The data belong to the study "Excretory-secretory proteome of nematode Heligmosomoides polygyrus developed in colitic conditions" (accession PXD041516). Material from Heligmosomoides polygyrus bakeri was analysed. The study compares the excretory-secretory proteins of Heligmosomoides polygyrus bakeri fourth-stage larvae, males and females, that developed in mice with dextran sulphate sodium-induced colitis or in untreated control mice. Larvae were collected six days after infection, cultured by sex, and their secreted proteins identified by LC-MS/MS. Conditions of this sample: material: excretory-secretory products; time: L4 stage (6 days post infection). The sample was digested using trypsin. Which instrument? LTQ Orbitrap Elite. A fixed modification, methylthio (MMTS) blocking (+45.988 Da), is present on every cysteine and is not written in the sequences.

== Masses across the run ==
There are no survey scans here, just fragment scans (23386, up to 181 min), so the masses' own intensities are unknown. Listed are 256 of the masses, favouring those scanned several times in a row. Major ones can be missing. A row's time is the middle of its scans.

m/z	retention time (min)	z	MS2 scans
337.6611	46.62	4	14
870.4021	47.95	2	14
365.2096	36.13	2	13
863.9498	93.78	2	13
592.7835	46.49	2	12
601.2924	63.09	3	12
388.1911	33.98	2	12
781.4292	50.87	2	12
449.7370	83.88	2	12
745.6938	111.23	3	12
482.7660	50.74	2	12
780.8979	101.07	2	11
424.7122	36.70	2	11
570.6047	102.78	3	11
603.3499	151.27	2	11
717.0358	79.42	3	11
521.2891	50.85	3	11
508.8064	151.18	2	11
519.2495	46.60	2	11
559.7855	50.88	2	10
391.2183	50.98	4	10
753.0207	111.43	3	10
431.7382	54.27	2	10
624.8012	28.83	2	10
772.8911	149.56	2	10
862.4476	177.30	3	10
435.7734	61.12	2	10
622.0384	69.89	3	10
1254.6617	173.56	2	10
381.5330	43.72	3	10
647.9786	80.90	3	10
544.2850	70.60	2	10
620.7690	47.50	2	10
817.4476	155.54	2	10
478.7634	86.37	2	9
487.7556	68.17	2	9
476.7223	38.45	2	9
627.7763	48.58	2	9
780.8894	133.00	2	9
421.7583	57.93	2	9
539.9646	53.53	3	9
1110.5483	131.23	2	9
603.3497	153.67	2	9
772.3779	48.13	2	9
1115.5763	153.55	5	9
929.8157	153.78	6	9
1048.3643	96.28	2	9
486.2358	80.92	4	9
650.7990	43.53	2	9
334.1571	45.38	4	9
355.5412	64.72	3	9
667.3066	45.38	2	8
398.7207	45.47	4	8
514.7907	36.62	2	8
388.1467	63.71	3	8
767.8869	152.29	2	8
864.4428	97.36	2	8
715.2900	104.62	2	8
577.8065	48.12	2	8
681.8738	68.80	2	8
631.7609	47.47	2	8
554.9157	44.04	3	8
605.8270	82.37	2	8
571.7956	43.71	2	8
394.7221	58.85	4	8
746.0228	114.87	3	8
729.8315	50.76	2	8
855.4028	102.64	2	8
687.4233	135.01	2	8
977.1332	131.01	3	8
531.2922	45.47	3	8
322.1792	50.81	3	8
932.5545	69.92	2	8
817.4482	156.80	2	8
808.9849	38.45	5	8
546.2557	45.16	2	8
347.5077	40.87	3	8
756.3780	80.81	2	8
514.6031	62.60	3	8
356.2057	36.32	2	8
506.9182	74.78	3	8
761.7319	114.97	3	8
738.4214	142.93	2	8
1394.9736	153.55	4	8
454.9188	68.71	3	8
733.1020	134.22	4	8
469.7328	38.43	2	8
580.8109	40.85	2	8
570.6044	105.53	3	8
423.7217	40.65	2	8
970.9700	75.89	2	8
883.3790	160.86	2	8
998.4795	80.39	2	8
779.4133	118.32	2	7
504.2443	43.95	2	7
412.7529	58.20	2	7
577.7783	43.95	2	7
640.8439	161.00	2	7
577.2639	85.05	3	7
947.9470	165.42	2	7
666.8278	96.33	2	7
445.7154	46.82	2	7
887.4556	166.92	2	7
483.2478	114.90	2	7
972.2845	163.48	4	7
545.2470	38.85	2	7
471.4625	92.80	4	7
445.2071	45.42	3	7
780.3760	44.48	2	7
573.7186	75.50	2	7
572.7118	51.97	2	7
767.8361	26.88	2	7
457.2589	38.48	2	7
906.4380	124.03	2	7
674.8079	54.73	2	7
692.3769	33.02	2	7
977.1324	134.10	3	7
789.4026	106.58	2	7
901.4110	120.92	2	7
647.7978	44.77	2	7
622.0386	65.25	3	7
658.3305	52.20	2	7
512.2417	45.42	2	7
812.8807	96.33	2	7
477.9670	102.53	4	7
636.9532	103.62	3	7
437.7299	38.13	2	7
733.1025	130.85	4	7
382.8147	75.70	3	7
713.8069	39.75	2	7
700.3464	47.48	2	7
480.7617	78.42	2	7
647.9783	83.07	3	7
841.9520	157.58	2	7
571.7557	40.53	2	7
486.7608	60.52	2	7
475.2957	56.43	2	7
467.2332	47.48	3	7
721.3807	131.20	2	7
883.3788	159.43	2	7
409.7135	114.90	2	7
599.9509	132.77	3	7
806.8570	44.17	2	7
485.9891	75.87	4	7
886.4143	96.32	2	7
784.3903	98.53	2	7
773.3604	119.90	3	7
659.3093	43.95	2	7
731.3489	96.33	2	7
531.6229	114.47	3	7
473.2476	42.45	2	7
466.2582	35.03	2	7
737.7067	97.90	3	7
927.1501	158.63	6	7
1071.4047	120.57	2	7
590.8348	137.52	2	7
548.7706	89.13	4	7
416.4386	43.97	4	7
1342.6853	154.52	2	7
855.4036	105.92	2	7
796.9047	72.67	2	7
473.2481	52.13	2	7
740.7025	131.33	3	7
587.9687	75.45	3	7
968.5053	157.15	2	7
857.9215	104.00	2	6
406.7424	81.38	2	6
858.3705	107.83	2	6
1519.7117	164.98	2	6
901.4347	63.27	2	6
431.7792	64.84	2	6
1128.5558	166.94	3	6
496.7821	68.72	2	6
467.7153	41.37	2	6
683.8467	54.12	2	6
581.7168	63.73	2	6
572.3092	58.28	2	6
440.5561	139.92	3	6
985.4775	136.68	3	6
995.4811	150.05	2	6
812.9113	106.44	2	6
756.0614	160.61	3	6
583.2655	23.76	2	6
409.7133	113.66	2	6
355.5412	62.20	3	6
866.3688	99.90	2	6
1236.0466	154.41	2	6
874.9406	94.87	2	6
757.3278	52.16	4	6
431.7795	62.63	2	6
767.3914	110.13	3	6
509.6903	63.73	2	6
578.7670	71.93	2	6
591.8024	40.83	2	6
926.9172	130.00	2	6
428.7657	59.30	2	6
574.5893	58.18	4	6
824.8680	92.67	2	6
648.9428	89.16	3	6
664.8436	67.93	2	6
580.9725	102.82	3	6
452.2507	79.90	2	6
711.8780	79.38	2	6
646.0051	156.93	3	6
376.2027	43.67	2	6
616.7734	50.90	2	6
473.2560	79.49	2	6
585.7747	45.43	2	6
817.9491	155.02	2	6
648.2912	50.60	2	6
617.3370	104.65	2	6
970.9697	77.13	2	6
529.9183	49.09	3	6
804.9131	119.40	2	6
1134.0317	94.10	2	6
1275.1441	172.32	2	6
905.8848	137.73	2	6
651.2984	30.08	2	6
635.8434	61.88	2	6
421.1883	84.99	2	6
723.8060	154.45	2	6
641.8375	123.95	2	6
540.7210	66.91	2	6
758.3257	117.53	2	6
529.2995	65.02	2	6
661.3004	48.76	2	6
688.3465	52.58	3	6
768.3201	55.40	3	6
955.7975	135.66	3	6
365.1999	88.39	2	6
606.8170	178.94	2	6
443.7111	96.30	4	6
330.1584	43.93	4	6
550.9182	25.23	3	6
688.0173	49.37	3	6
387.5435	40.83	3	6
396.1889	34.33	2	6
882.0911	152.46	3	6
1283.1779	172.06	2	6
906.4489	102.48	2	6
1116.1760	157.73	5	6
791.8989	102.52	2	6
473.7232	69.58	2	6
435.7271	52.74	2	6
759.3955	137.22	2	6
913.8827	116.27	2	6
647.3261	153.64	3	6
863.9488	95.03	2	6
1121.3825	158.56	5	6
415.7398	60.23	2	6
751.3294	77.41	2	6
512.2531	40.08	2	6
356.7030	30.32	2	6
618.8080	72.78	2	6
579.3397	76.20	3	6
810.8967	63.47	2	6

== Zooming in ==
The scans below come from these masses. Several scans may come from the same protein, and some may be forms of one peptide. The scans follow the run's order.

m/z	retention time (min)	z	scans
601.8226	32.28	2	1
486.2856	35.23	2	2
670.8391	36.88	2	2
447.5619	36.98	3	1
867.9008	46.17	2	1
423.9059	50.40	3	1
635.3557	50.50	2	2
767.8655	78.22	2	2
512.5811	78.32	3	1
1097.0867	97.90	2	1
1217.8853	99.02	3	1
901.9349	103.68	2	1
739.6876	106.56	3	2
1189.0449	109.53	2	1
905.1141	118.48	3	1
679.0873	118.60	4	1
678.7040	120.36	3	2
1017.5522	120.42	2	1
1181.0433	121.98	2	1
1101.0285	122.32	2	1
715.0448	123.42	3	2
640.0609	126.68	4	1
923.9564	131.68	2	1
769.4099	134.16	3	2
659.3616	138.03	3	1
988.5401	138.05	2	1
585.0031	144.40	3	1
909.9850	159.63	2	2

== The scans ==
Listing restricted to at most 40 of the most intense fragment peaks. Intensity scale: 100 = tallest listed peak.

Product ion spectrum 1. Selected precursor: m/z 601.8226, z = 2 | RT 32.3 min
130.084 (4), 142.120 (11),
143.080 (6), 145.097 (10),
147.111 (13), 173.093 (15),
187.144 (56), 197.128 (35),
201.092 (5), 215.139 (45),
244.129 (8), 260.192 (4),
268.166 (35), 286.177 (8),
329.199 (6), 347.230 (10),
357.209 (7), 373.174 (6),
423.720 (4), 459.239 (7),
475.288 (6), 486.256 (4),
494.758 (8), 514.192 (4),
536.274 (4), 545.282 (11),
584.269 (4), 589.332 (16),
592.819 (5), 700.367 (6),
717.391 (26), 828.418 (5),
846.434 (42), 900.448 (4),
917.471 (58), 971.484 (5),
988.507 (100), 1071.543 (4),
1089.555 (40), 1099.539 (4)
Likeliest peptide: ITAAEQNQSIK
Certainty: 99%
Annotated peaks: 988.507 y9 | 917.471 y8 | 187.144 a2 | 215.139 b2 | 846.434 y7 | 1089.555 y10 | 197.128 b2-H2O | 268.166 b3-H2O | 717.391 y6 | 589.332 y5 | 173.093 internal TA | 147.111 y1 | 545.282 y10(2+) | 347.230 y3 | 145.097 internal TA-CO | 244.129 internal TAA | 286.177 b3 | 494.758 y9(2+) | 459.239 y8(2+) | 700.367 y6-NH3 | 373.174 internal TAAE | 475.288 y4 | 828.418 y7-H2O | 971.484 y9-NH3 | 592.819 prec-H2O(2+) | 1071.543 y10-H2O | 423.720 y7(2+) | 900.448 y8-NH3 | 536.274 y10-H2O(2+) | 486.256 b5

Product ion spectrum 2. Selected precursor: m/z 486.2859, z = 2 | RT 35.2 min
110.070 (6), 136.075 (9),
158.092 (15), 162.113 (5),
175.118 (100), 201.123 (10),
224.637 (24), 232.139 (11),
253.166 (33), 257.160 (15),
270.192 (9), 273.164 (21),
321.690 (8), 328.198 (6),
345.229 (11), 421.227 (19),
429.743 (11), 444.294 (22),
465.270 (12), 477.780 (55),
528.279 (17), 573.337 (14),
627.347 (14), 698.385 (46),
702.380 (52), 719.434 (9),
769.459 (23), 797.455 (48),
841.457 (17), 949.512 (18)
Likeliest peptide: LREEVAVR
Certainty: 99%
Annotated peaks: 175.118 y1 | 702.380 y6 | 797.455 b7 | 698.385 b6 | 253.166 b2-NH3 | 769.459 a7 | 444.294 y4 | 421.227 y7-NH3(2+) | 528.279 b4 | 841.457 y7-NH3 | 257.160 y2-NH3 | 158.092 y1-NH3 | 573.337 y5 | 627.347 b5 | 429.743 y7(2+) | 345.229 y3 | 270.192 b2 | 328.198 y3-NH3

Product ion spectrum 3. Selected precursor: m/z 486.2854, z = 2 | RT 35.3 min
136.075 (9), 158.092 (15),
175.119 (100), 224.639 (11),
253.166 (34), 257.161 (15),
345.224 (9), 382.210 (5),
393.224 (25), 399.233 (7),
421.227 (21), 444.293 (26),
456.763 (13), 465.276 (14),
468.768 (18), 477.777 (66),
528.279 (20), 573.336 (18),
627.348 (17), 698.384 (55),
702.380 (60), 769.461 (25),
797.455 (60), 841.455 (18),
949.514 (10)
Same precursor as scan 2 and at about the same time. The peaks in common include scan 2's b5, b6, b7, y1, y3, y4, y5 and y6.
Likeliest peptide: LREEVAVR
Certainty: 99%
Annotated peaks: 175.119 y1 | 477.777 prec-NH3(2+) | 702.380 y6 | 797.455 b7 | 698.384 b6 | 253.166 b2-NH3 | 444.293 y4 | 769.461 a7 | 421.227 y7-NH3(2+) | 528.279 b4 | 573.336 y5 | 841.455 y7-NH3 | 627.348 b5 | 158.092 y1-NH3 | 257.161 y2-NH3 | 345.224 y3 | 399.233 b3 | 382.210 b3-NH3

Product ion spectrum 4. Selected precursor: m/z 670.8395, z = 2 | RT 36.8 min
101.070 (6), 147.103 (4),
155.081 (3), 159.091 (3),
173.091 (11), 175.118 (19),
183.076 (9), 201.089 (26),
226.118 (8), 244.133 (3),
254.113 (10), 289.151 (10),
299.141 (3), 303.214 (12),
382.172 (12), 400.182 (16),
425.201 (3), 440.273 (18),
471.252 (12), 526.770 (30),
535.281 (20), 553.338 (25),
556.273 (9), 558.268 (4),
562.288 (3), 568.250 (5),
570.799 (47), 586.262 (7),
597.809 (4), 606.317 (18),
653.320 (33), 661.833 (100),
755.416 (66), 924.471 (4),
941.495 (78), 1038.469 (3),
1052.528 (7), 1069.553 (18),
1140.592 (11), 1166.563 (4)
Likeliest peptide: EAAQWSDIHKR
Certainty: 99%
Annotated peaks: 661.833 prec-H2O(2+) | 941.495 y7 | 755.416 y6 | 570.799 y9(2+) | 526.770 y8-NH3(2+) | 201.089 b2 | 535.281 y8(2+) | 175.118 y1 | 606.317 y10(2+) | 1069.553 y8 | 440.273 y3 | 400.182 b4 | 303.214 y2 | 382.172 b4-H2O | 471.252 y7(2+) | 1140.592 y9 | 173.091 a2 | 254.113 b3-H2O | 183.076 b2-H2O | 586.262 b5 | 1052.528 y8-NH3 | 101.070 immonium Q | 568.250 b5-H2O | 1166.563 b10 | 597.809 y10-NH3(2+) | 558.268 a5 | 924.471 y7-NH3 | 562.288 y9-NH3(2+) | 159.091 immonium W | 1038.469 b9

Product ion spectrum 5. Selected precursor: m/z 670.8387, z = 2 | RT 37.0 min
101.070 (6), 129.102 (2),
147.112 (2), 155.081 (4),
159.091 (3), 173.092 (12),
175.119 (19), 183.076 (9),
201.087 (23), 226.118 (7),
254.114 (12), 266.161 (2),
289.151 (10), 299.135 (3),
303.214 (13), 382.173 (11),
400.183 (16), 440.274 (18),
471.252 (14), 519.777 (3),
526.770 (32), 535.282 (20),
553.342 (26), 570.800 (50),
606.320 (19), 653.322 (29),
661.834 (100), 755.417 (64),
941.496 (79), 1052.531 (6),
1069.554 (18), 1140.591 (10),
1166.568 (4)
The same precursor as scan 4 and at about the same time. The peaks in common include scan 4's y6, y7, y7(2+), y8, y8(2+), y9, y9(2+) and y10(2+).
Likeliest peptide: EAAQWSDIHKR
Certainty: 99%
Annotated peaks: 661.834 prec-H2O(2+) | 941.496 y7 | 755.417 y6 | 570.800 y9(2+) | 526.770 y8-NH3(2+) | 201.087 b2 | 535.282 y8(2+) | 175.119 y1 | 606.320 y10(2+) | 1069.554 y8 | 440.274 y3 | 400.183 b4 | 471.252 y7(2+) | 303.214 y2 | 173.092 a2 | 254.114 b3-H2O | 382.173 b4-H2O | 1140.591 y9 | 183.076 b2-H2O | 101.070 immonium Q | 1052.531 y8-NH3 | 1166.568 b10 | 159.091 immonium W | 266.161 internal HK

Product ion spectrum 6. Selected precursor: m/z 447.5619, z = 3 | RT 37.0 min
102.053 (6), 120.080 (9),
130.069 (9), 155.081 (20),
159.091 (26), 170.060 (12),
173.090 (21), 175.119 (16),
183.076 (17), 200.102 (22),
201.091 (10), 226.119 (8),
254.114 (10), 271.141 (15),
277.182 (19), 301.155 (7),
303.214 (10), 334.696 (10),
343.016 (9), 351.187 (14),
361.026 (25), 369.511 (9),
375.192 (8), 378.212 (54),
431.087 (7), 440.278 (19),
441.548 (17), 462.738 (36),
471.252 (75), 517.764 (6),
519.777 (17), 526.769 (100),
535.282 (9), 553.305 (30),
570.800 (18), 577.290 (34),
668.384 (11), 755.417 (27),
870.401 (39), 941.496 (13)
The same neutral mass as scan 4, in a different charge state and at about the same time. The peaks in common include that scan's y1, y2, y6, y7, y7(2+), y8(2+) and y9(2+).
Likeliest peptide: EAAQWSDIHKR
Certainty: 99%
Annotated peaks: 526.769 y8-NH3(2+) | 471.252 y7(2+) | 378.212 y6(2+) | 462.738 y7-NH3(2+) | 755.417 y6 | 159.091 immonium W | 200.102 internal AQ | 173.090 a2 | 277.182 y4(2+) | 570.800 y9(2+) | 183.076 b2-H2O | 175.119 y1 | 271.141 internal AAQ | 941.496 y7 | 668.384 y5 | 334.696 y5(2+) | 254.114 b3-H2O | 303.214 y2 | 535.282 y8(2+)

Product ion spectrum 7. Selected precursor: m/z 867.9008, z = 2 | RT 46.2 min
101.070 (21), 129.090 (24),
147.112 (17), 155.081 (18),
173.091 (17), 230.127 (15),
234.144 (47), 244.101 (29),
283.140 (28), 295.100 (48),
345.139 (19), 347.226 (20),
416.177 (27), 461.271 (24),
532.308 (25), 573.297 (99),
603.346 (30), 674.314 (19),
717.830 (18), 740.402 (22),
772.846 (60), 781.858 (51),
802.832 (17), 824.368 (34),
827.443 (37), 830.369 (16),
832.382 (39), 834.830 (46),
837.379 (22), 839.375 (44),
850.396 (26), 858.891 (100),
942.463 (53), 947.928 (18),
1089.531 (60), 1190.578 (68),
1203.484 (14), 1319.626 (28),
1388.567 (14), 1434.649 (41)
Likeliest peptide: ATQDETFDSHAANLSK
Certainty: 99%
Annotated peaks: 858.891 prec-H2O(2+) | 1190.578 y11 | 772.846 y14-H2O(2+) | 1089.531 y10 | 942.463 y9 | 781.858 y14(2+) | 234.144 y2 | 1434.649 y13 | 832.382 y15(2+) | 827.443 y8 | 603.346 y6 | 1319.626 y12 | 283.140 b3-H2O | 416.177 b4 | 532.308 y5 | 461.271 y4 | 740.402 y7 | 101.070 immonium Q | 347.226 y3 | 345.139 internal TQD | 717.830 y13(2+) | 155.081 b2-H2O | 173.091 b2 | 147.112 y1 | 1203.484 b11 | 1388.567 b13

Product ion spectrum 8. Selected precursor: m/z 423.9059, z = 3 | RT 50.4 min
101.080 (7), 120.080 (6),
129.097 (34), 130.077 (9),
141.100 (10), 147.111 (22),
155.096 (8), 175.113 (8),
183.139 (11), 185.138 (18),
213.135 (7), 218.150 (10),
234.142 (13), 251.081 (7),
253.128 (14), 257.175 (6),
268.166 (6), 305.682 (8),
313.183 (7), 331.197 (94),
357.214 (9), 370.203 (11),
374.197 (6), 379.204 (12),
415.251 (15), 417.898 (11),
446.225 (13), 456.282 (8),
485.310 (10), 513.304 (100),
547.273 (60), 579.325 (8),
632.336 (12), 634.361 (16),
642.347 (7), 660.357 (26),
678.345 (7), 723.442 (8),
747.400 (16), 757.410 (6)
Likeliest peptide: KVEVGPLTDPSK
Certainty: 99%
Annotated peaks: 513.304 b5 | 331.197 y3 | 547.273 y5 | 660.357 y6 | 147.111 y1 | 446.225 y4 | 234.142 y2 | 379.204 y7(2+) | 370.203 y7-H2O(2+) | 485.310 a5 | 357.214 b3 | 723.442 b7 | 305.682 b6(2+) | 456.282 b4 | 642.347 y6-H2O | 313.183 y3-H2O | 268.166 internal GPL | 757.410 y7

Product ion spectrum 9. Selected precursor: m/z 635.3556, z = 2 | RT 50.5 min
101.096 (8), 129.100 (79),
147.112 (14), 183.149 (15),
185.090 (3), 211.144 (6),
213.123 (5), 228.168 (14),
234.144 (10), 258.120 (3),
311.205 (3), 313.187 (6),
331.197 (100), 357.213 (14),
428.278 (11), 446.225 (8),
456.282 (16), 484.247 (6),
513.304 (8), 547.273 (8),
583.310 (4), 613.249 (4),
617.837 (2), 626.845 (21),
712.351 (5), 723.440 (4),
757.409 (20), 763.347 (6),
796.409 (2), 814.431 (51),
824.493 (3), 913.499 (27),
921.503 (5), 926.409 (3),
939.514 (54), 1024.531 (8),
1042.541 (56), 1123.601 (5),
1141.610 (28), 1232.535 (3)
Same neutral mass as scan 8, at another charge and at about the same time. Recurring here: scan 8's b5, b7, y1, y2, y3, y4, y5 and y7.
Likeliest peptide: KVEVGPLTDPSK
Certainty: 99%
Annotated peaks: 331.197 y3 | 1042.541 y10 | 939.514 b9 | 814.431 y8 | 1141.610 y11 | 913.499 y9 | 626.845 prec-NH3(2+) | 757.409 y7 | 456.282 b4 | 357.213 b3 | 147.112 y1 | 228.168 b2 | 234.144 y2 | 446.225 y4 | 547.273 y5 | 513.304 b5 | 1024.531 y10-H2O | 313.187 y3-H2O | 211.144 b2-NH3 | 1123.601 b11 | 921.503 b9-H2O | 723.440 b7 | 185.090 internal PS | 824.493 b8

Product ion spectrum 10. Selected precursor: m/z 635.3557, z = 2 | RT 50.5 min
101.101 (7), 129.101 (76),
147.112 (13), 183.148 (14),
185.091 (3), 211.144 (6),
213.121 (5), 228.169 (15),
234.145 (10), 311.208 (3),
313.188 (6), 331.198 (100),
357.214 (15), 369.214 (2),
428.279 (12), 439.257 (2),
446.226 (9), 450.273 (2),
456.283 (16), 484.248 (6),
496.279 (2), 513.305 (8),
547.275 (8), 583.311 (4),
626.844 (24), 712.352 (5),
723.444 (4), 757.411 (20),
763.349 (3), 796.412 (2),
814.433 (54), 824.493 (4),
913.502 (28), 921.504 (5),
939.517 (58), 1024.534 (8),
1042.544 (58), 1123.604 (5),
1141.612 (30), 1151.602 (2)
Same precursor as scan 9 and at about the same time. The peaks in common include that scan's y3, y4, y5, y7, y8, y9, y10 and y11.
Likeliest peptide: KVEVGPLTDPSK
Certainty: 99%
Annotated peaks: 331.198 y3 | 1042.544 y10 | 939.517 b9 | 814.433 y8 | 1141.612 y11 | 913.502 y9 | 626.844 prec-NH3(2+) | 757.411 y7 | 456.283 b4 | 357.214 b3 | 228.169 b2 | 147.112 y1 | 234.145 y2 | 446.226 y4 | 513.305 b5 | 1024.534 y10-H2O | 547.275 y5 | 313.188 y3-H2O | 211.144 b2-NH3 | 1123.604 b11 | 921.504 b9-H2O | 824.493 b8 | 723.444 b7 | 185.091 internal PS | 439.257 b4-NH3 | 496.279 b5-NH3 | 369.214 internal GPLT

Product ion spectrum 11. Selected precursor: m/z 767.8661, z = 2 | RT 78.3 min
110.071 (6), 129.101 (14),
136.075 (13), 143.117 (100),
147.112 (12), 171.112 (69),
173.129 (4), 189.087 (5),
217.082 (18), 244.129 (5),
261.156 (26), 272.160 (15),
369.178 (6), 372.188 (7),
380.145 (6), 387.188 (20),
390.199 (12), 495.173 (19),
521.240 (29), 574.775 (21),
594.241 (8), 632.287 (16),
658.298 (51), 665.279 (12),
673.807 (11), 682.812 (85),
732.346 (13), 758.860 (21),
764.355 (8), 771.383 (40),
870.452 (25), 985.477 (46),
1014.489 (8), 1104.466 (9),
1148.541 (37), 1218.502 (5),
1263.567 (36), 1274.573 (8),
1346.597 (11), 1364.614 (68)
Likeliest peptide: AVTDYDVLHMENK
Certainty: 99%
Annotated peaks: 143.117 a2 | 682.812 y11(2+) | 171.112 b2 | 1364.614 y11 | 658.298 y5 | 985.477 y8 | 771.383 y6 | 1148.541 y9 | 1263.567 y10 | 521.240 y4 | 261.156 y2 | 870.452 y7 | 758.860 prec-H2O(2+) | 574.775 y9(2+) | 387.188 b4 | 495.173 internal TDYD | 217.082 internal TD | 632.287 y10(2+) | 272.160 b3 | 129.101 y1-H2O | 136.075 immonium Y | 732.346 y12(2+) | 390.199 y3 | 665.279 b6 | 147.112 y1 | 673.807 y11-H2O(2+) | 1346.597 y11-H2O | 1274.573 b11 | 1014.489 b9 | 372.188 y3-H2O | 380.145 internal TDY | 110.071 immonium H | 369.178 b4-H2O | 189.087 internal TD-CO | 244.129 y2-NH3

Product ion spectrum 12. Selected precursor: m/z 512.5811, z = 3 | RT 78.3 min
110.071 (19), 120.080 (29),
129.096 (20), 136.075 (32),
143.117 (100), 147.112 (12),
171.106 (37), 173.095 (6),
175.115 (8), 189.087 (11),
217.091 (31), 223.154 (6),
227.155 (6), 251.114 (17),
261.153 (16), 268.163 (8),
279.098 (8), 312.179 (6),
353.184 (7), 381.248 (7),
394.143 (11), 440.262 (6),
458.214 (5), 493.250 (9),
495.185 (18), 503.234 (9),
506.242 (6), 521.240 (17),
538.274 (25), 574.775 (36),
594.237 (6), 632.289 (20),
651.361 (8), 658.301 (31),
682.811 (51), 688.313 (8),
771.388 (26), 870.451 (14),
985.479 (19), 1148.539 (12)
Likeliest peptide: AVTDYDVLHMENK as its M+1 isotope
Certainty: 99%
Annotated peaks: 143.117 a2 | 682.811 y11(2+) | 574.775 y9(2+) | 136.075 immonium Y | 658.301 y5 | 771.388 y6 | 632.289 y10(2+) | 985.479 y8 | 110.071 immonium H | 521.240 y4 | 261.153 y2 | 870.451 y7 | 147.112 y1 | 1148.539 y9 | 503.234 y4-H2O | 493.250 y8(2+) | 279.098 internal DY | 506.242 prec-H2O(3+)

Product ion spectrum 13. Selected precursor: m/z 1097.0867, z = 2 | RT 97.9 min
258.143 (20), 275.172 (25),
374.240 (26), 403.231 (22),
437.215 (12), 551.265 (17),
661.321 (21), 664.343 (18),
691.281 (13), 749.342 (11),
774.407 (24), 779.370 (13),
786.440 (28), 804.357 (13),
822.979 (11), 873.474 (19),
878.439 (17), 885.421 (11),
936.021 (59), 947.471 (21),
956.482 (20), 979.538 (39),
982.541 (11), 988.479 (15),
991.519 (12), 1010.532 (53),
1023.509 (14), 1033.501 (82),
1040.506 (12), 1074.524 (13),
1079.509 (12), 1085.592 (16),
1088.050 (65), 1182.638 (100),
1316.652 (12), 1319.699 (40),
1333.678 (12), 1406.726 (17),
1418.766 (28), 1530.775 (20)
Likeliest peptide: AYSPELIVHPGLEPESVVQK as its M+1 isotope
Certainty: 99%
Annotated peaks: 1182.638 y11 | 936.021 y17(2+) | 1010.532 b9 | 1319.699 y12 | 979.538 y18(2+) | 1418.766 y13 | 786.440 y7 | 374.240 y3 | 275.172 y2 | 774.407 b7 | 661.321 b6 | 258.143 y2-NH3 | 873.474 b8 | 1406.726 b13 | 1085.592 y10 | 982.541 a9 | 822.979 y15(2+)

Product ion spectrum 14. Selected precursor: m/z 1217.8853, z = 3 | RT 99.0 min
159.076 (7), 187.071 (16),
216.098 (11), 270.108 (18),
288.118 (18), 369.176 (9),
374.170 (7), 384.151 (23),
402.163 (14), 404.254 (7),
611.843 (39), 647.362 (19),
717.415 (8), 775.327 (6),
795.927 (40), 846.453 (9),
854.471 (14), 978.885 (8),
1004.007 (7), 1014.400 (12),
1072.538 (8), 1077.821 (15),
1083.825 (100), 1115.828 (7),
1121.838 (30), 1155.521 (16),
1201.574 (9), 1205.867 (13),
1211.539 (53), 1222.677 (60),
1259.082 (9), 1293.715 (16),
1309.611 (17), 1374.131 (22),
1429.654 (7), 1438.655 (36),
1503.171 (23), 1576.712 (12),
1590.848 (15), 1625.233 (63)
Likeliest peptide: DATNPFEEETDEEHGEETPAEAPATVHALEGVTK as its M+1 isotope
Certainty: 99%
Annotated peaks: 1625.233 y30(2+) | 1222.677 y12 | 1211.539 prec-H2O(3+) | 795.927 y16(2+) | 611.843 y12(2+) | 1438.655 y27(2+) | 1121.838 y31(3+) | 384.151 b4-H2O | 1503.171 y28(2+) | 1374.131 y26(2+) | 647.362 y13(2+) | 288.118 b3 | 270.108 b3-H2O | 1309.611 y25(2+) | 1293.715 y13 | 1155.521 y32(3+) | 187.071 b2 | 1590.848 y16 | 854.471 y8 | 402.163 b4 | 1576.712 y29(2+) | 216.098 internal TN | 1201.574 y23(2+) | 846.453 y17(2+) | 369.176 internal PAEA | 1259.082 y24(2+) | 1072.538 y21(2+) | 717.415 y7 | 159.076 a2 | 1004.007 y20(2+) | 1429.654 y27-H2O(2+) | 374.170 internal PFE | 404.254 y4 | 775.327 b7

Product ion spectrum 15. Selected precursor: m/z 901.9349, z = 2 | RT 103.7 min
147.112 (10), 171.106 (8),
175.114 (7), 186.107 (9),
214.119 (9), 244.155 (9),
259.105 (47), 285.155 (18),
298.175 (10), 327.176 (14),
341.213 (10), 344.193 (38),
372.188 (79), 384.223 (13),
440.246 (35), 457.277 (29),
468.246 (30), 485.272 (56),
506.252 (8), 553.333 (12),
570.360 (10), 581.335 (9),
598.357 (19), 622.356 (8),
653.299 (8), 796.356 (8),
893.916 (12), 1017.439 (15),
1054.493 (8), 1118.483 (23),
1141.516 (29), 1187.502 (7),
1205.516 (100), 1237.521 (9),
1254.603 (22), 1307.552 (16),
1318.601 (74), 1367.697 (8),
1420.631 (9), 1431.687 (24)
Likeliest peptide: GSNLLISTNSYMM(+15.99)DLK
Certainty: 60%
Other possibilities: GSNLLISTNSYM(+15.99)MDLK, probability 40%
Positional isomers that this scan does not fully resolve.
Annotated peaks for the first candidate: 1205.516 y10 | 372.188 b4 | 1318.601 y11 | 485.272 b5 | 259.105 b3 | 344.193 a4 | 468.246 b5-NH3 | 457.277 a5 | 1141.516 y10-CH4SO | 1431.687 y12 | 1118.483 y9 | 1254.603 y11-CH4SO | 598.357 b6 | 1017.439 y8 | 147.112 y1 | 570.360 a6 | 581.335 b6-NH3 | 653.299 y5 | 1054.493 y9-CH4SO | 1187.502 y10-H2O

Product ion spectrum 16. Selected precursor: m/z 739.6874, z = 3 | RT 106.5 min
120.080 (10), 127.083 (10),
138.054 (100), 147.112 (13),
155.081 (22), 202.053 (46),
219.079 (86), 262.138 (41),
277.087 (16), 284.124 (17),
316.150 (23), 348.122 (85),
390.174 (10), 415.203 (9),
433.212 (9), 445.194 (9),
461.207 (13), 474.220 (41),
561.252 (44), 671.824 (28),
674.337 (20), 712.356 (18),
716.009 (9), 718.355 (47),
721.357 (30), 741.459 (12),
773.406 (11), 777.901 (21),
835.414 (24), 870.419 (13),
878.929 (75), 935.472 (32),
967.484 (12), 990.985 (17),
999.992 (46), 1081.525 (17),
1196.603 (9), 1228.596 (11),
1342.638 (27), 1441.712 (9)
Likeliest peptide: AM(+15.99)ELSDLVNFNGHVISPDDK
Certainty: 99%
Annotated peaks: 219.079 b2 | 348.122 b3 | 878.929 y16(2+) | 718.355 prec-CH4SO(3+) | 999.992 y18(2+) | 561.252 y5 | 262.138 y2 | 474.220 y4 | 935.472 y17(2+) | 721.357 y13(2+) | 671.824 y12(2+) | 1342.638 y12 | 835.414 y15(2+) | 316.150 internal LSD | 155.081 b2-CH4SO | 777.901 y14(2+) | 674.337 y6 | 712.356 y13-H2O(2+) | 284.124 b3-CH4SO | 1081.525 y10 | 990.985 y18-H2O(2+) | 277.087 internal M(+15.99)E | 870.419 y16-NH3(2+) | 461.207 b4 | 147.112 y1 | 967.484 y9 | 773.406 y7 | 1228.596 y11 | 120.080 immonium F | 433.212 a4 | 1441.712 y13 | 445.194 internal ELSD | 716.009 y19(3+)

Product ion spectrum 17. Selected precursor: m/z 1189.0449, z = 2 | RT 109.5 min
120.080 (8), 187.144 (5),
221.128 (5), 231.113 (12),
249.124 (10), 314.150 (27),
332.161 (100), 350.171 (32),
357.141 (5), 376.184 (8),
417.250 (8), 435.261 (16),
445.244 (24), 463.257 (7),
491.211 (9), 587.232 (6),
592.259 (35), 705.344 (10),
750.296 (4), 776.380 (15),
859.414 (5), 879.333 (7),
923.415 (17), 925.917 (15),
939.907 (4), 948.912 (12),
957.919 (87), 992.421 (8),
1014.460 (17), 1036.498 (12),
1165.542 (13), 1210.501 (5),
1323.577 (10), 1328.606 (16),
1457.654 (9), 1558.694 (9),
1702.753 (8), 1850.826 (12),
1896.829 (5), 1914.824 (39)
Likeliest peptide: FTTLPDGSTEYEIM(+15.99)AITDNDK
Certainty: 99%
Annotated peaks: 332.161 b3-H2O | 957.919 y17(2+) | 1914.824 y17 | 592.259 y5 | 350.171 b3 | 445.244 b4-H2O | 1014.460 y18(2+) | 923.415 y8 | 435.261 a4 | 1328.606 y11 | 776.380 y7 | 925.917 y17-CH4SO(2+) | 1165.542 y10 | 231.113 b2-H2O | 1850.826 y17-CH4SO | 1036.498 y9 | 948.912 y17-H2O(2+) | 705.344 y6 | 249.124 b2 | 1323.577 b12-H2O | 491.211 y4 | 1558.694 y13 | 1457.654 y12 | 376.184 y3 | 120.080 immonium F | 1702.753 y15 | 463.257 b4 | 587.232 internal PDGSTE | 859.414 y8-CH4SO | 1896.829 y17-H2O | 357.141 internal PDGS | 221.128 a2

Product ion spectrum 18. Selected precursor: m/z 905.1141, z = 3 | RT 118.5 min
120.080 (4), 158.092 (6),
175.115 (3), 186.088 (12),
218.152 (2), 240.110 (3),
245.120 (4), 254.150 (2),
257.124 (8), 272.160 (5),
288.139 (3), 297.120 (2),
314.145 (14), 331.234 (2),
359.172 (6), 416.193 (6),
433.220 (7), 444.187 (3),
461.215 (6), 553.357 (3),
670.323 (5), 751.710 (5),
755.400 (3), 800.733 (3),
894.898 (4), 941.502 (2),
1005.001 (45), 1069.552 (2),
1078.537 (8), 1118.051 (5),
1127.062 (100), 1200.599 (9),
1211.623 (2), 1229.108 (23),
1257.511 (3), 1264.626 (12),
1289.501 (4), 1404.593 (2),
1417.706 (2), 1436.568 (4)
Likeliest peptide: NAAGFPFPGYLTHEAAQWSDIHKR
Certainty: 90%
Annotated peaks: 1127.062 y19(2+) | 1005.001 y17(2+) | 1229.108 y21(2+) | 314.145 b4 | 186.088 b2 | 1264.626 y22(2+) | 1200.599 y20(2+) | 257.124 b3 | 1078.537 y18(2+) | 433.220 a5 | 461.215 b5 | 158.092 a2 | 1118.051 y19-H2O(2+) | 120.080 immonium F | 444.187 b5-NH3 | 553.357 y4 | 297.120 b4-NH3 | 1211.623 y10 | 1069.552 y8 | 941.502 y7

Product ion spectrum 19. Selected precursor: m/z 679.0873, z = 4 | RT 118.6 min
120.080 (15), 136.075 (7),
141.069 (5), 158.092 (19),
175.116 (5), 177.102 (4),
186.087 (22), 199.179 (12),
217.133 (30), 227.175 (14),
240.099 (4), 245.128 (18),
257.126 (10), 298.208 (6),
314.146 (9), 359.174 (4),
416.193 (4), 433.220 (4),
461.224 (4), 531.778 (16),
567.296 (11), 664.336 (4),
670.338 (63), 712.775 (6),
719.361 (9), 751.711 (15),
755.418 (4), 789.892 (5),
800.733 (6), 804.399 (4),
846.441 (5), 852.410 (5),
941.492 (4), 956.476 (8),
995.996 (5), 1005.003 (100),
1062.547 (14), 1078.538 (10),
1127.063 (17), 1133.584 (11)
Same neutral mass as scan 18, at another charge and at about the same time. Shared peaks include that scan's b2, b3, b4, y7, y17(2+), y18(2+) and y19(2+).
Likeliest peptide: NAAGFPFPGYLTHEAAQWSDIHKR
Certainty: 99%
Annotated peaks: 1005.003 y17(2+) | 670.338 y17(3+) | 217.133 internal FP-CO | 186.087 b2 | 158.092 a2 | 245.128 internal FP | 1127.063 y19(2+) | 751.711 y19(3+) | 120.080 immonium F | 1078.538 y18(2+) | 257.126 b3 | 314.146 b4 | 719.361 y18(3+) | 956.476 y16(2+) | 136.075 immonium Y | 800.733 y20(3+) | 175.116 y1 | 789.892 y13(2+) | 995.996 y17-H2O(2+) | 846.441 y14(2+) | 755.418 y6 | 941.492 y7 | 240.099 b3-NH3

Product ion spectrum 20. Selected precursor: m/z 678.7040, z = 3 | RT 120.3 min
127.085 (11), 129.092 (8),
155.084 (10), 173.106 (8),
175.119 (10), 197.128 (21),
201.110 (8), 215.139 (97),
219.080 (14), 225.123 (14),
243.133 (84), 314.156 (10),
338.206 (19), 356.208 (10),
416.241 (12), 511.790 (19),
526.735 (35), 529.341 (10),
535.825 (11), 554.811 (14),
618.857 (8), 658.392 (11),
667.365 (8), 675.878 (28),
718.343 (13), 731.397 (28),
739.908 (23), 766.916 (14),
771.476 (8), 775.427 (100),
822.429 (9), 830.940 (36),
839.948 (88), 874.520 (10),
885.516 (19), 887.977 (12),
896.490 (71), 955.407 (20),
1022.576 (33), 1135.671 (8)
Likeliest peptide: ELLEAQNTIHNLEIQLR
Certainty: 99%
Annotated peaks: 775.427 y13(2+) | 215.139 a2 | 839.948 y14(2+) | 243.133 b2 | 896.490 y15(2+) | 830.940 y14-H2O(2+) | 1022.576 y8 | 731.397 y12-NH3(2+) | 675.878 y11(2+) | 739.908 y12(2+) | 338.206 b3-H2O | 885.516 y7 | 511.790 y8(2+) | 766.916 y13-NH3(2+) | 225.123 b2-H2O | 887.977 y15-NH3(2+) | 658.392 y5 | 529.341 y4 | 175.119 y1 | 618.857 y10(2+) | 667.365 y11-NH3(2+) | 771.476 y6

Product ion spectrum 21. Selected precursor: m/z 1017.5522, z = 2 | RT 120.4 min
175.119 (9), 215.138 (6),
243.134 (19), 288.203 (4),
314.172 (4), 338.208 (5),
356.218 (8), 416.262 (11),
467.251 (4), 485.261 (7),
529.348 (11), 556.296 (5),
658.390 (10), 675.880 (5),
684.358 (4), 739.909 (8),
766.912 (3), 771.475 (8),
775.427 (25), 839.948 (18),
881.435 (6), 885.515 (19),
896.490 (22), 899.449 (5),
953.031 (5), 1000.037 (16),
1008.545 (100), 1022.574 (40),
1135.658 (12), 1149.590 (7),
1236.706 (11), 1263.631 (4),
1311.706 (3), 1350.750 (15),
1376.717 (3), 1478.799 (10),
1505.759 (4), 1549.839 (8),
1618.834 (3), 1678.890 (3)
Same neutral mass as scan 20, in a different charge state and at about the same time. Recurring here: that scan's y6, y7, y8, y11(2+), y12(2+), y13(2+), y14(2+) and y15(2+).
Likeliest peptide: ELLEAQNTIHNLEIQLR
Certainty: 99%
Annotated peaks: 1008.545 prec-H2O(2+) | 1022.574 y8 | 775.427 y13(2+) | 896.490 y15(2+) | 243.134 b2 | 885.515 y7 | 839.948 y14(2+) | 1350.750 y11 | 1135.658 y9 | 529.348 y4 | 416.262 y3 | 1236.706 y10 | 658.390 y5 | 1478.799 y12 | 175.119 y1 | 1549.839 y13 | 771.475 y6 | 739.909 y12(2+) | 356.218 b3 | 485.261 b4 | 1149.590 b10 | 881.435 b8-H2O | 215.138 a2 | 556.296 b5 | 899.449 b8 | 338.208 b3-H2O | 953.031 y16(2+) | 675.880 y11(2+) | 684.358 b6 | 288.203 y2 | 1263.631 b11 | 467.251 b4-H2O | 314.172 internal LEA | 1505.759 b13 | 766.912 y13-NH3(2+) | 1376.717 b12 | 1678.890 y14 | 1618.834 b14

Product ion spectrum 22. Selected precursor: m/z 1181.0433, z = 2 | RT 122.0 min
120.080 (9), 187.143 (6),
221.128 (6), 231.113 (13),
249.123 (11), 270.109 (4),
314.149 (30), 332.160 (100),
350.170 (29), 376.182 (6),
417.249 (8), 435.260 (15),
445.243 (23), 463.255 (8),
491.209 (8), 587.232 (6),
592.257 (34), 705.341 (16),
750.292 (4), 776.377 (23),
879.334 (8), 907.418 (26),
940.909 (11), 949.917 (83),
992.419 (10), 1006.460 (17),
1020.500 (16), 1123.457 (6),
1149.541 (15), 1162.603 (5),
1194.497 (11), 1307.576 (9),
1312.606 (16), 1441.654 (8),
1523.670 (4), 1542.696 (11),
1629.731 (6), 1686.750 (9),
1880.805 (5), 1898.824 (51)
Compared with scan 17, the neutral mass is about 16.00 Da lighter. Shared peaks include that scan's b2, b3, b4, y3, y4, y5, y6 and y7. Moved by the same mass: that scan's y8 to 907.418, y9 to 1020.500, y10 to 1149.541, y11 to 1312.606, y12 to 1441.654.
Likeliest peptide: FTTLPDGSTEYEIMAITDNDK
Certainty: 99%
Annotated peaks: 332.160 b3-H2O | 949.917 y17(2+) | 1898.824 y17 | 592.257 y5 | 350.170 b3 | 907.418 y8 | 776.377 y7 | 445.243 b4-H2O | 1006.460 y18(2+) | 1312.606 y11 | 705.341 y6 | 1020.500 y9 | 435.260 a4 | 1149.541 y10 | 231.113 b2-H2O | 940.909 y17-H2O(2+) | 249.123 b2 | 1542.696 y13 | 1686.750 y15 | 120.080 immonium F | 1441.654 y12 | 491.209 y4 | 463.255 b4 | 587.232 internal PDGSTE | 376.182 y3 | 1629.731 y14 | 221.128 a2 | 1880.805 y17-H2O | 270.109 internal PDG

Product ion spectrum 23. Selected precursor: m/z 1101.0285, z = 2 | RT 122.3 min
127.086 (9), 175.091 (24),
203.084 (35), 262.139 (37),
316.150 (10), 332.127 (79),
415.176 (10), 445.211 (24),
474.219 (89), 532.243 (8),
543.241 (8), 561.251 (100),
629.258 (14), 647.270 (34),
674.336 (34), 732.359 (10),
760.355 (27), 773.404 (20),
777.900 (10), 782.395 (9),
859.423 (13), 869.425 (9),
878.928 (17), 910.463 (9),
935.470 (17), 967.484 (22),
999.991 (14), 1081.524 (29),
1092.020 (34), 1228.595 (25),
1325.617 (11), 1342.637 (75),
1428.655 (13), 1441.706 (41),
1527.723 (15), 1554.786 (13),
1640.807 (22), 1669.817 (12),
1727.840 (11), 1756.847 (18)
Relative to scan 16, the neutral mass is about 16.00 Da lighter. The peaks in common include scan 16's y10, y11, y12, y13, y14(2+), y16(2+), y17(2+) and y18(2+). Shifted by that mass: that scan's b2 to 203.084, b3 to 332.127, b4 to 445.211.
Likeliest peptide: AMELSDLVNFNGHVISPDDK
Certainty: 99%
Annotated peaks: 561.251 y5 | 474.219 y4 | 332.127 b3 | 1342.637 y12 | 1441.706 y13 | 262.139 y2 | 203.084 b2 | 674.336 y6 | 647.270 b6 | 1092.020 prec-H2O(2+) | 1081.524 y10 | 760.355 b7 | 1228.595 y11 | 445.211 b4 | 175.091 a2 | 1640.807 b15 | 967.484 y9 | 773.404 y7 | 1756.847 y16 | 878.928 y16(2+) | 935.470 y17(2+) | 1527.723 b14 | 629.258 b6-H2O | 999.991 y18(2+) | 859.423 b8 | 1554.786 y14 | 1428.655 b13 | 1669.817 y15 | 1325.617 y12-NH3 | 1727.840 b16 | 732.359 a7 | 777.900 y14(2+) | 316.150 internal LSD | 910.463 y8 | 532.243 b5 | 543.241 y5-H2O

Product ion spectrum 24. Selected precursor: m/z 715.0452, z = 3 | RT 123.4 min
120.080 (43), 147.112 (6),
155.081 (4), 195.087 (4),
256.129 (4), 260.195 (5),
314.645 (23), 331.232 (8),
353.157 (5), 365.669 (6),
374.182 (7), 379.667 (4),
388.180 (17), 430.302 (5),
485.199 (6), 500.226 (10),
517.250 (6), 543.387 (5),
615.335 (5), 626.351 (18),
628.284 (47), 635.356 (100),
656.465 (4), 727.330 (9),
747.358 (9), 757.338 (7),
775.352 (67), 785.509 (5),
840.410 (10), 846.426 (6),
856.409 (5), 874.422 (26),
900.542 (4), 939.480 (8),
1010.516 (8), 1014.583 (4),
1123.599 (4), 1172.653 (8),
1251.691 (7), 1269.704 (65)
Likeliest peptide: GHSAFQFVPGTNDEIIVALK
Certainty: 99%
Annotated peaks: 635.356 y12(2+) | 775.352 b7 | 1269.704 y12 | 628.284 b6 | 120.080 immonium F | 874.422 b8 | 314.645 b6(2+) | 626.351 y12-H2O(2+) | 388.180 b7(2+) | 500.226 b5 | 747.358 a7 | 1172.653 y11 | 331.232 y3 | 757.338 b7-H2O | 1251.691 y12-H2O | 846.426 a8 | 147.112 y1 | 485.199 internal PGTND | 543.387 y5 | 785.509 y7 | 430.302 y4 | 353.157 b4 | 260.195 y2 | 856.409 b8-H2O | 1014.583 y9 | 656.465 y6 | 155.081 internal PG | 379.667 b7-NH3(2+) | 256.129 internal PGT | 900.542 y8 | 195.087 b2

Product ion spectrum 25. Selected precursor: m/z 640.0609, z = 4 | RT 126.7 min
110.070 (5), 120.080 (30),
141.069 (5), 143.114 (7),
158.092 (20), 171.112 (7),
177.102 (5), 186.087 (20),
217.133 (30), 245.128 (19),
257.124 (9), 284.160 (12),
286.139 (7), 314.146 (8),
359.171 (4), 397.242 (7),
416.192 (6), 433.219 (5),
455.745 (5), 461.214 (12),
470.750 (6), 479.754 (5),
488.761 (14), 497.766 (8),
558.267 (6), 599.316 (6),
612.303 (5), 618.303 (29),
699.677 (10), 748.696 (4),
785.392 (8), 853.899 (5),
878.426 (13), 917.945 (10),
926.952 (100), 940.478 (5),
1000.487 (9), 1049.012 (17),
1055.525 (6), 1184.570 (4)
Relative to scan 19, this peptide measures about 156.11 Da lighter. Shared peaks include that scan's b2, b3 and b4. Moved by the same mass, divided by the ion's charge: that scan's y6 to 599.316 (y5 here), y7 to 785.392 (y6 here), y16(2+) to 878.426 (y15(2+) here), y17(2+) to 926.952 (y16(2+) here), y17(3+) to 618.303 (y16(3+) here).
Likeliest peptide: NAAGFPFPGYLTHEAAQWSDIHK
Certainty: 99%
Annotated peaks: 926.952 y16(2+) | 217.133 internal FP-CO | 120.080 immonium F | 618.303 y16(3+) | 186.087 b2 | 158.092 a2 | 245.128 internal FP | 1049.012 y18(2+) | 878.426 y15(2+) | 461.214 b5 | 917.945 y16-H2O(2+) | 699.677 y18(3+) | 1000.487 y17(2+) | 257.124 b3 | 314.146 b4 | 785.392 y6 | 558.267 b6 | 599.316 y5 | 1055.525 y9 | 433.219 a5 | 110.070 immonium H | 1184.570 y10 | 748.696 y19(3+)

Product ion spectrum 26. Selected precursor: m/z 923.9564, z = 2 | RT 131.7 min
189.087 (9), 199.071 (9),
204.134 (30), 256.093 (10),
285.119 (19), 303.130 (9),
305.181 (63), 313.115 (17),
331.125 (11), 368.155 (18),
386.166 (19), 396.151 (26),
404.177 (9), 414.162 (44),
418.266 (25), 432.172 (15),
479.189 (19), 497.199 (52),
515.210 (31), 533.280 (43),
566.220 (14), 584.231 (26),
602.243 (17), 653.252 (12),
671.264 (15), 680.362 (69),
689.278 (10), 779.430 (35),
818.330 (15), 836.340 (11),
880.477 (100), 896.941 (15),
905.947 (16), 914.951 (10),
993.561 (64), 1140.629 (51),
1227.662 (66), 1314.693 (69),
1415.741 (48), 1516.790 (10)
Likeliest peptide: ESGGTTSSFITVFDITGK
Certainty: 99%
Annotated peaks: 880.477 y8 | 680.362 y6 | 1314.693 y12 | 1227.662 y11 | 993.561 y9 | 305.181 y3 | 1140.629 y10 | 1415.741 y13 | 414.162 b5-H2O | 779.430 y7 | 515.210 b6-H2O | 204.134 y2 | 418.266 y4 | 313.115 b4-H2O | 602.243 b7-H2O | 432.172 b5 | 836.340 b9-H2O | 331.125 b4 | 1516.790 y14 | 256.093 b3-H2O | 689.278 b8-H2O | 914.951 prec-H2O(2+) | 199.071 b2-H2O | 303.130 a4 | 404.177 a5 | 189.087 a2

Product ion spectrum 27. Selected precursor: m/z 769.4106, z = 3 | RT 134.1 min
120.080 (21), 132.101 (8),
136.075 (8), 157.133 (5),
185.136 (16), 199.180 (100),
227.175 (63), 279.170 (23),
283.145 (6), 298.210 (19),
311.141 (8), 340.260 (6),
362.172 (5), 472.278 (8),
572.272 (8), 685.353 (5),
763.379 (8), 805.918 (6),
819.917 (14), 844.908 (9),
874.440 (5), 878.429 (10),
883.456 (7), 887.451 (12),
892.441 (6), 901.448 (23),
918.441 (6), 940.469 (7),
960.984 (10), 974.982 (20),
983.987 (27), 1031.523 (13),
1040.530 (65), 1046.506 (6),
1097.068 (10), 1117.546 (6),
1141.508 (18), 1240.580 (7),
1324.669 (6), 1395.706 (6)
Likeliest peptide: IILSDQQLAGNHKFEGLYFI
Certainty: 90%
Annotated peaks: 199.180 a2 | 1040.530 y18(2+) | 227.175 b2 | 983.987 y17(2+) | 279.170 y2 | 120.080 immonium F | 974.982 y17-H2O(2+) | 1031.523 y18-H2O(2+) | 1097.068 y19(2+) | 136.075 immonium Y | 132.101 y1 | 311.141 internal YF | 940.469 y16(2+) | 283.145 internal YF-CO | 1324.669 y11 | 1395.706 y12 | 340.260 b3 | 874.440 y15-NH3(2+)

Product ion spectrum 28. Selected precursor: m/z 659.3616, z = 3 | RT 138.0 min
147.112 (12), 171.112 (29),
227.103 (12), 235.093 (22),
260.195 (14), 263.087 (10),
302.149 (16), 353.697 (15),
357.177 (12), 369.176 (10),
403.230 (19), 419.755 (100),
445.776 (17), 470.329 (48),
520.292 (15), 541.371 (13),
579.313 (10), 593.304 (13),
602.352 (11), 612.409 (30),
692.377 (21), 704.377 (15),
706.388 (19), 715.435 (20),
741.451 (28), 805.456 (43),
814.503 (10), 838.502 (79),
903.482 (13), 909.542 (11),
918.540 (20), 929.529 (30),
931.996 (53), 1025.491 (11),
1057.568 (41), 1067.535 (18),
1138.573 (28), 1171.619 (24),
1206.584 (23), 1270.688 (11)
Likeliest peptide: LGADLVHVICAPEAAPIIK
Certainty: 99%
Annotated peaks: 419.755 y8(2+) | 838.502 y8 | 931.996 y18(2+) | 470.329 y4 | 805.456 b8 | 612.409 y6 | 171.112 b2 | 1138.573 b11 | 741.451 y7 | 1171.619 y11 | 235.093 internal IC-CO | 918.540 b9 | 706.388 b7 | 403.230 b8(2+) | 1067.535 b10 | 704.377 y13(2+) | 353.697 b7(2+) | 260.195 y2 | 903.482 y17(2+) | 541.371 y5 | 227.103 internal PE | 147.112 y1 | 357.177 b4 | 909.542 y9 | 1270.688 y12 | 369.176 internal APEA | 579.313 internal PEAAPI | 263.087 internal IC

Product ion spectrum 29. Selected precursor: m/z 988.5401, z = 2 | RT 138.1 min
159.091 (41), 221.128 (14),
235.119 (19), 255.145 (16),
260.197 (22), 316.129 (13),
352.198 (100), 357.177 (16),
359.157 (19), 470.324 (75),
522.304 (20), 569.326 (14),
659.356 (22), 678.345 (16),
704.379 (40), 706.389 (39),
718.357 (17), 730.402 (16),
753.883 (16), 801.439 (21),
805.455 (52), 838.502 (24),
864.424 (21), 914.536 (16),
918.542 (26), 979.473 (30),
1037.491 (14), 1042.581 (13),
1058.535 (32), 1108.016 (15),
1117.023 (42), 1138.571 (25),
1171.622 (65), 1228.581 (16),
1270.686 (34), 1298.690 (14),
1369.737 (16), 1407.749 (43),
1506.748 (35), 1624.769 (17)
The same neutral mass as scan 28, in a different charge state and at about the same time. Recurring here: scan 28's b8, b9, b11, y2, y8, y11, y12 and y13(2+).
Likeliest peptide: LGADLVHVICAPEAAPIIK
Certainty: 99%
Annotated peaks: 1171.622 y11 | 805.455 b8 | 1407.749 y13 | 704.379 y13(2+) | 706.389 b7 | 1506.748 b15 | 1270.686 y12 | 1058.535 y10 | 918.542 b9 | 1138.571 b11 | 838.502 y8 | 260.197 y2 | 718.357 b14(2+) | 753.883 b15(2+) | 357.177 b4 | 569.326 b6

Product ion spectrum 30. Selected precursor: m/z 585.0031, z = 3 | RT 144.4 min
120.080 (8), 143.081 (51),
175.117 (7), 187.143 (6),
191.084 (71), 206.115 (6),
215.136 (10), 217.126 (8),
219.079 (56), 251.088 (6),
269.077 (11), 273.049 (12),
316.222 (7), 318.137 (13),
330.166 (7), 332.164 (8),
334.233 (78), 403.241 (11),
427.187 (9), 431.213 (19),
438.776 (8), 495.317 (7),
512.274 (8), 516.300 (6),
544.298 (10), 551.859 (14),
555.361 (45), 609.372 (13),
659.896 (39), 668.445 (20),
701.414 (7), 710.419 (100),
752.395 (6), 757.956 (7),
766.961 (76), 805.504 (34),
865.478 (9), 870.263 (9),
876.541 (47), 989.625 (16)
Likeliest peptide: SMITTDLIAHLPAVLR as its M+2 isotope
Certainty: 99%
Annotated peaks: 710.419 y13(2+) | 766.961 y14(2+) | 191.084 a2 | 219.079 b2 | 876.541 y8 | 555.361 y5 | 659.896 y12(2+) | 805.504 y7 | 668.445 y6 | 431.213 internal ITTD | 989.625 y9 | 551.859 y10(2+) | 609.372 y11(2+) | 438.776 y8(2+) | 332.164 b3 | 495.317 y9(2+) | 175.117 y1 | 701.414 y13-H2O(2+) | 330.166 internal TDL | 757.956 y14-H2O(2+)

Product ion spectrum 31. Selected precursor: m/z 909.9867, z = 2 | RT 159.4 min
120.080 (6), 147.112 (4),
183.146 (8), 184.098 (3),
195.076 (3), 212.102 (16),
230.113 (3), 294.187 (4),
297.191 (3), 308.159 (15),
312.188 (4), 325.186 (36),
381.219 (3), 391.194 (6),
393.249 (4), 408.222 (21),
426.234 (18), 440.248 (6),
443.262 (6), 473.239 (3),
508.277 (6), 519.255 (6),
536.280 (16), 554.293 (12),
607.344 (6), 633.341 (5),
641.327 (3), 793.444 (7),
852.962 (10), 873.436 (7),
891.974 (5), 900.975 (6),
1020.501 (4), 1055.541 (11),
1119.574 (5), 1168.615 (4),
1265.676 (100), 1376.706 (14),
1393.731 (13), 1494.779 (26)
Likeliest peptide: NPLTQPLFDSVVDFVK
Certainty: 99%
Annotated peaks: 1265.676 y11 | 325.186 b3 | 1494.779 y13 | 408.222 b4-H2O | 426.234 b4 | 212.102 b2 | 536.280 b5-H2O | 308.159 b3-NH3 | 1376.706 y12-NH3 | 1393.731 y12 | 554.293 b5 | 1055.541 y9 | 852.962 y15(2+) | 793.444 y7 | 508.277 y4 | 607.344 y5 | 900.975 prec-H2O(2+) | 120.080 immonium F | 440.248 internal PLTQ | 633.341 y11(2+) | 1168.615 y10 | 393.249 y3 | 147.112 y1 | 297.191 a3 | 230.113 internal TQ | 195.076 b2-NH3 | 473.239 internal PLFD

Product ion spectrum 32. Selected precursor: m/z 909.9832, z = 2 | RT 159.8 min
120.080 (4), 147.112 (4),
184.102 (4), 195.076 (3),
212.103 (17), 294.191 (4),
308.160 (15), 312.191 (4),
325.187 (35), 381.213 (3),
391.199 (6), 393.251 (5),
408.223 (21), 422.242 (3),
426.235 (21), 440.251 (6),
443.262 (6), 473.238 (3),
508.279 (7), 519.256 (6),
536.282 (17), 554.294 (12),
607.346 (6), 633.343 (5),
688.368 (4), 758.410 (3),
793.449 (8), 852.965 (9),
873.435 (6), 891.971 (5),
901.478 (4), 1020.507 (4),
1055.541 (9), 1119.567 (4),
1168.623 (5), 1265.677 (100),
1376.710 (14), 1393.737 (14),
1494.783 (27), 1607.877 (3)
Same precursor as scan 31 and at about the same time. The peaks in common include that scan's y7, y9, y10, y11, y11(2+), y12, y13 and y15(2+).
Likeliest peptide: NPLTQPLFDSVVDFVK
Certainty: 99%
Annotated peaks: 1265.677 y11 | 325.187 b3 | 1494.783 y13 | 408.223 b4-H2O | 426.235 b4 | 212.103 b2 | 536.282 b5-H2O | 308.160 b3-NH3 | 1393.737 y12 | 1376.710 y12-NH3 | 554.294 b5 | 1055.541 y9 | 852.965 y15(2+) | 793.449 y7 | 508.279 y4 | 607.346 y5 | 440.251 internal PLTQ | 633.343 y11(2+) | 1168.623 y10 | 393.251 y3 | 120.080 immonium F | 312.191 internal PLT | 688.368 y12-H2O(2+) | 147.112 y1 | 901.478 prec-NH3(2+) | 1607.877 y14 | 473.238 internal PLFD | 195.076 b2-NH3

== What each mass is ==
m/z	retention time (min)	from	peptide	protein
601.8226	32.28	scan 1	ITAAEQNQSIK	Moesin/ezrin/radixin homolog 1 (A0A3P7YWN7)
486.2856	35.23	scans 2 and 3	LREEVAVR	Moesin/ezrin/radixin homolog 1 (A0A3P7YWN7)
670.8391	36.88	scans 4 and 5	EAAQWSDIHKR	apy-2
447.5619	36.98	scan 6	EAAQWSDIHKR	apy-2
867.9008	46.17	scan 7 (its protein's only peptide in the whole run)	ATQDETFDSHAANLSK	BAR domain-containing protein (A0A3P8B4N5) (rests on one peptide)
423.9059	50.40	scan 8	KVEVGPLTDPSK	apy-2
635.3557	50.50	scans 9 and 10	KVEVGPLTDPSK	apy-2
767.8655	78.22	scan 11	AVTDYDVLHMENK	Moesin/ezrin/radixin homolog 1 (A0A3P7YWN7)
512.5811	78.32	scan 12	AVTDYDVLHMENK as its M+1 isotope	Moesin/ezrin/radixin homolog 1 (A0A3P7YWN7)
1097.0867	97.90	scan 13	AYSPELIVHPGLEPESVVQK as its M+1 isotope	ATP-dependent (S)-NAD(P)H-hydrate dehydratase (A0A183FD39)
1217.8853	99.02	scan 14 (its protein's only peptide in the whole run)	DATNPFEEETDEEHGEETPAEAPATVHALEGVTK as its M+1 isotope	BAR domain-containing protein (A0A3P8B4N5) (rests on one peptide)
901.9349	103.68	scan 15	GSNLLISTNSYMM(+15.99)DLK (site uncertain)	apy-2
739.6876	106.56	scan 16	AM(+15.99)ELSDLVNFNGHVISPDDK	apy-2
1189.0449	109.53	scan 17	FTTLPDGSTEYEIM(+15.99)AITDNDK	apy-2
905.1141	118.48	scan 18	NAAGFPFPGYLTHEAAQWSDIHKR	apy-2
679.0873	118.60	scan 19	NAAGFPFPGYLTHEAAQWSDIHKR	apy-2
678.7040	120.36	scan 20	ELLEAQNTIHNLEIQLR	Moesin/ezrin/radixin homolog 1 (A0A3P7YWN7)
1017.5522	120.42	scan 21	ELLEAQNTIHNLEIQLR	Moesin/ezrin/radixin homolog 1 (A0A3P7YWN7)
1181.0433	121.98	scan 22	FTTLPDGSTEYEIMAITDNDK	apy-2
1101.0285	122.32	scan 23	AMELSDLVNFNGHVISPDDK	apy-2
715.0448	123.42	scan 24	GHSAFQFVPGTNDEIIVALK	apy-2
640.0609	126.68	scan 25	NAAGFPFPGYLTHEAAQWSDIHK	apy-2
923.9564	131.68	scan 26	ESGGTTSSFITVFDITGK	apy-2
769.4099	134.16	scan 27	IILSDQQLAGNHKFEGLYFI	apy-2
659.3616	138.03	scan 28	LGADLVHVICAPEAAPIIK	ATP-dependent (S)-NAD(P)H-hydrate dehydratase (A0A183FD39)
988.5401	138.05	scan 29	LGADLVHVICAPEAAPIIK	ATP-dependent (S)-NAD(P)H-hydrate dehydratase (A0A183FD39)
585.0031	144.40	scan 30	SMITTDLIAHLPAVLR as its M+2 isotope	ATP-dependent (S)-NAD(P)H-hydrate dehydratase (A0A183FD39)
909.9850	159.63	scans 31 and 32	NPLTQPLFDSVVDFVK	ATP-dependent (S)-NAD(P)H-hydrate dehydratase (A0A183FD39)

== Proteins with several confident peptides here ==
- Scans 1, 2, 3, 11, 12, 20 and 21: 4 peptides of Moesin/ezrin/radixin homolog 1 (HPBE_LOCUS8514, A0A3P7YWN7). These scans cover residues 355-371, 408-415, 537-547 and 565-577 of its 605 residues.
- Scans 4, 5, 6, 8, 9, 10, 15, 16, 17, 18, 19, 22, 23, 24, 25, 26 and 27: 10 peptides of Apyrase-2 (apy-2, G4WZX8). These scans cover residues 44-64, 114-133, 221-244, 266-313 and 316-353 of its 353 residues.
- Scans 7 and 14: 2 peptides of BAR domain-containing protein (HPBE_LOCUS15193, A0A3P8B4N5). These scans cover residues 27-42 and 335-368 of its 462 residues.
- Scans 13, 28, 29, 30, 31 and 32: 4 peptides of ATP-dependent (S)-NAD(P)H-hydrate dehydratase (HPBE_LOCUS4103, A0A183FD39). These scans cover residues 47-85, 101-116 and 268-283 of its 309 residues.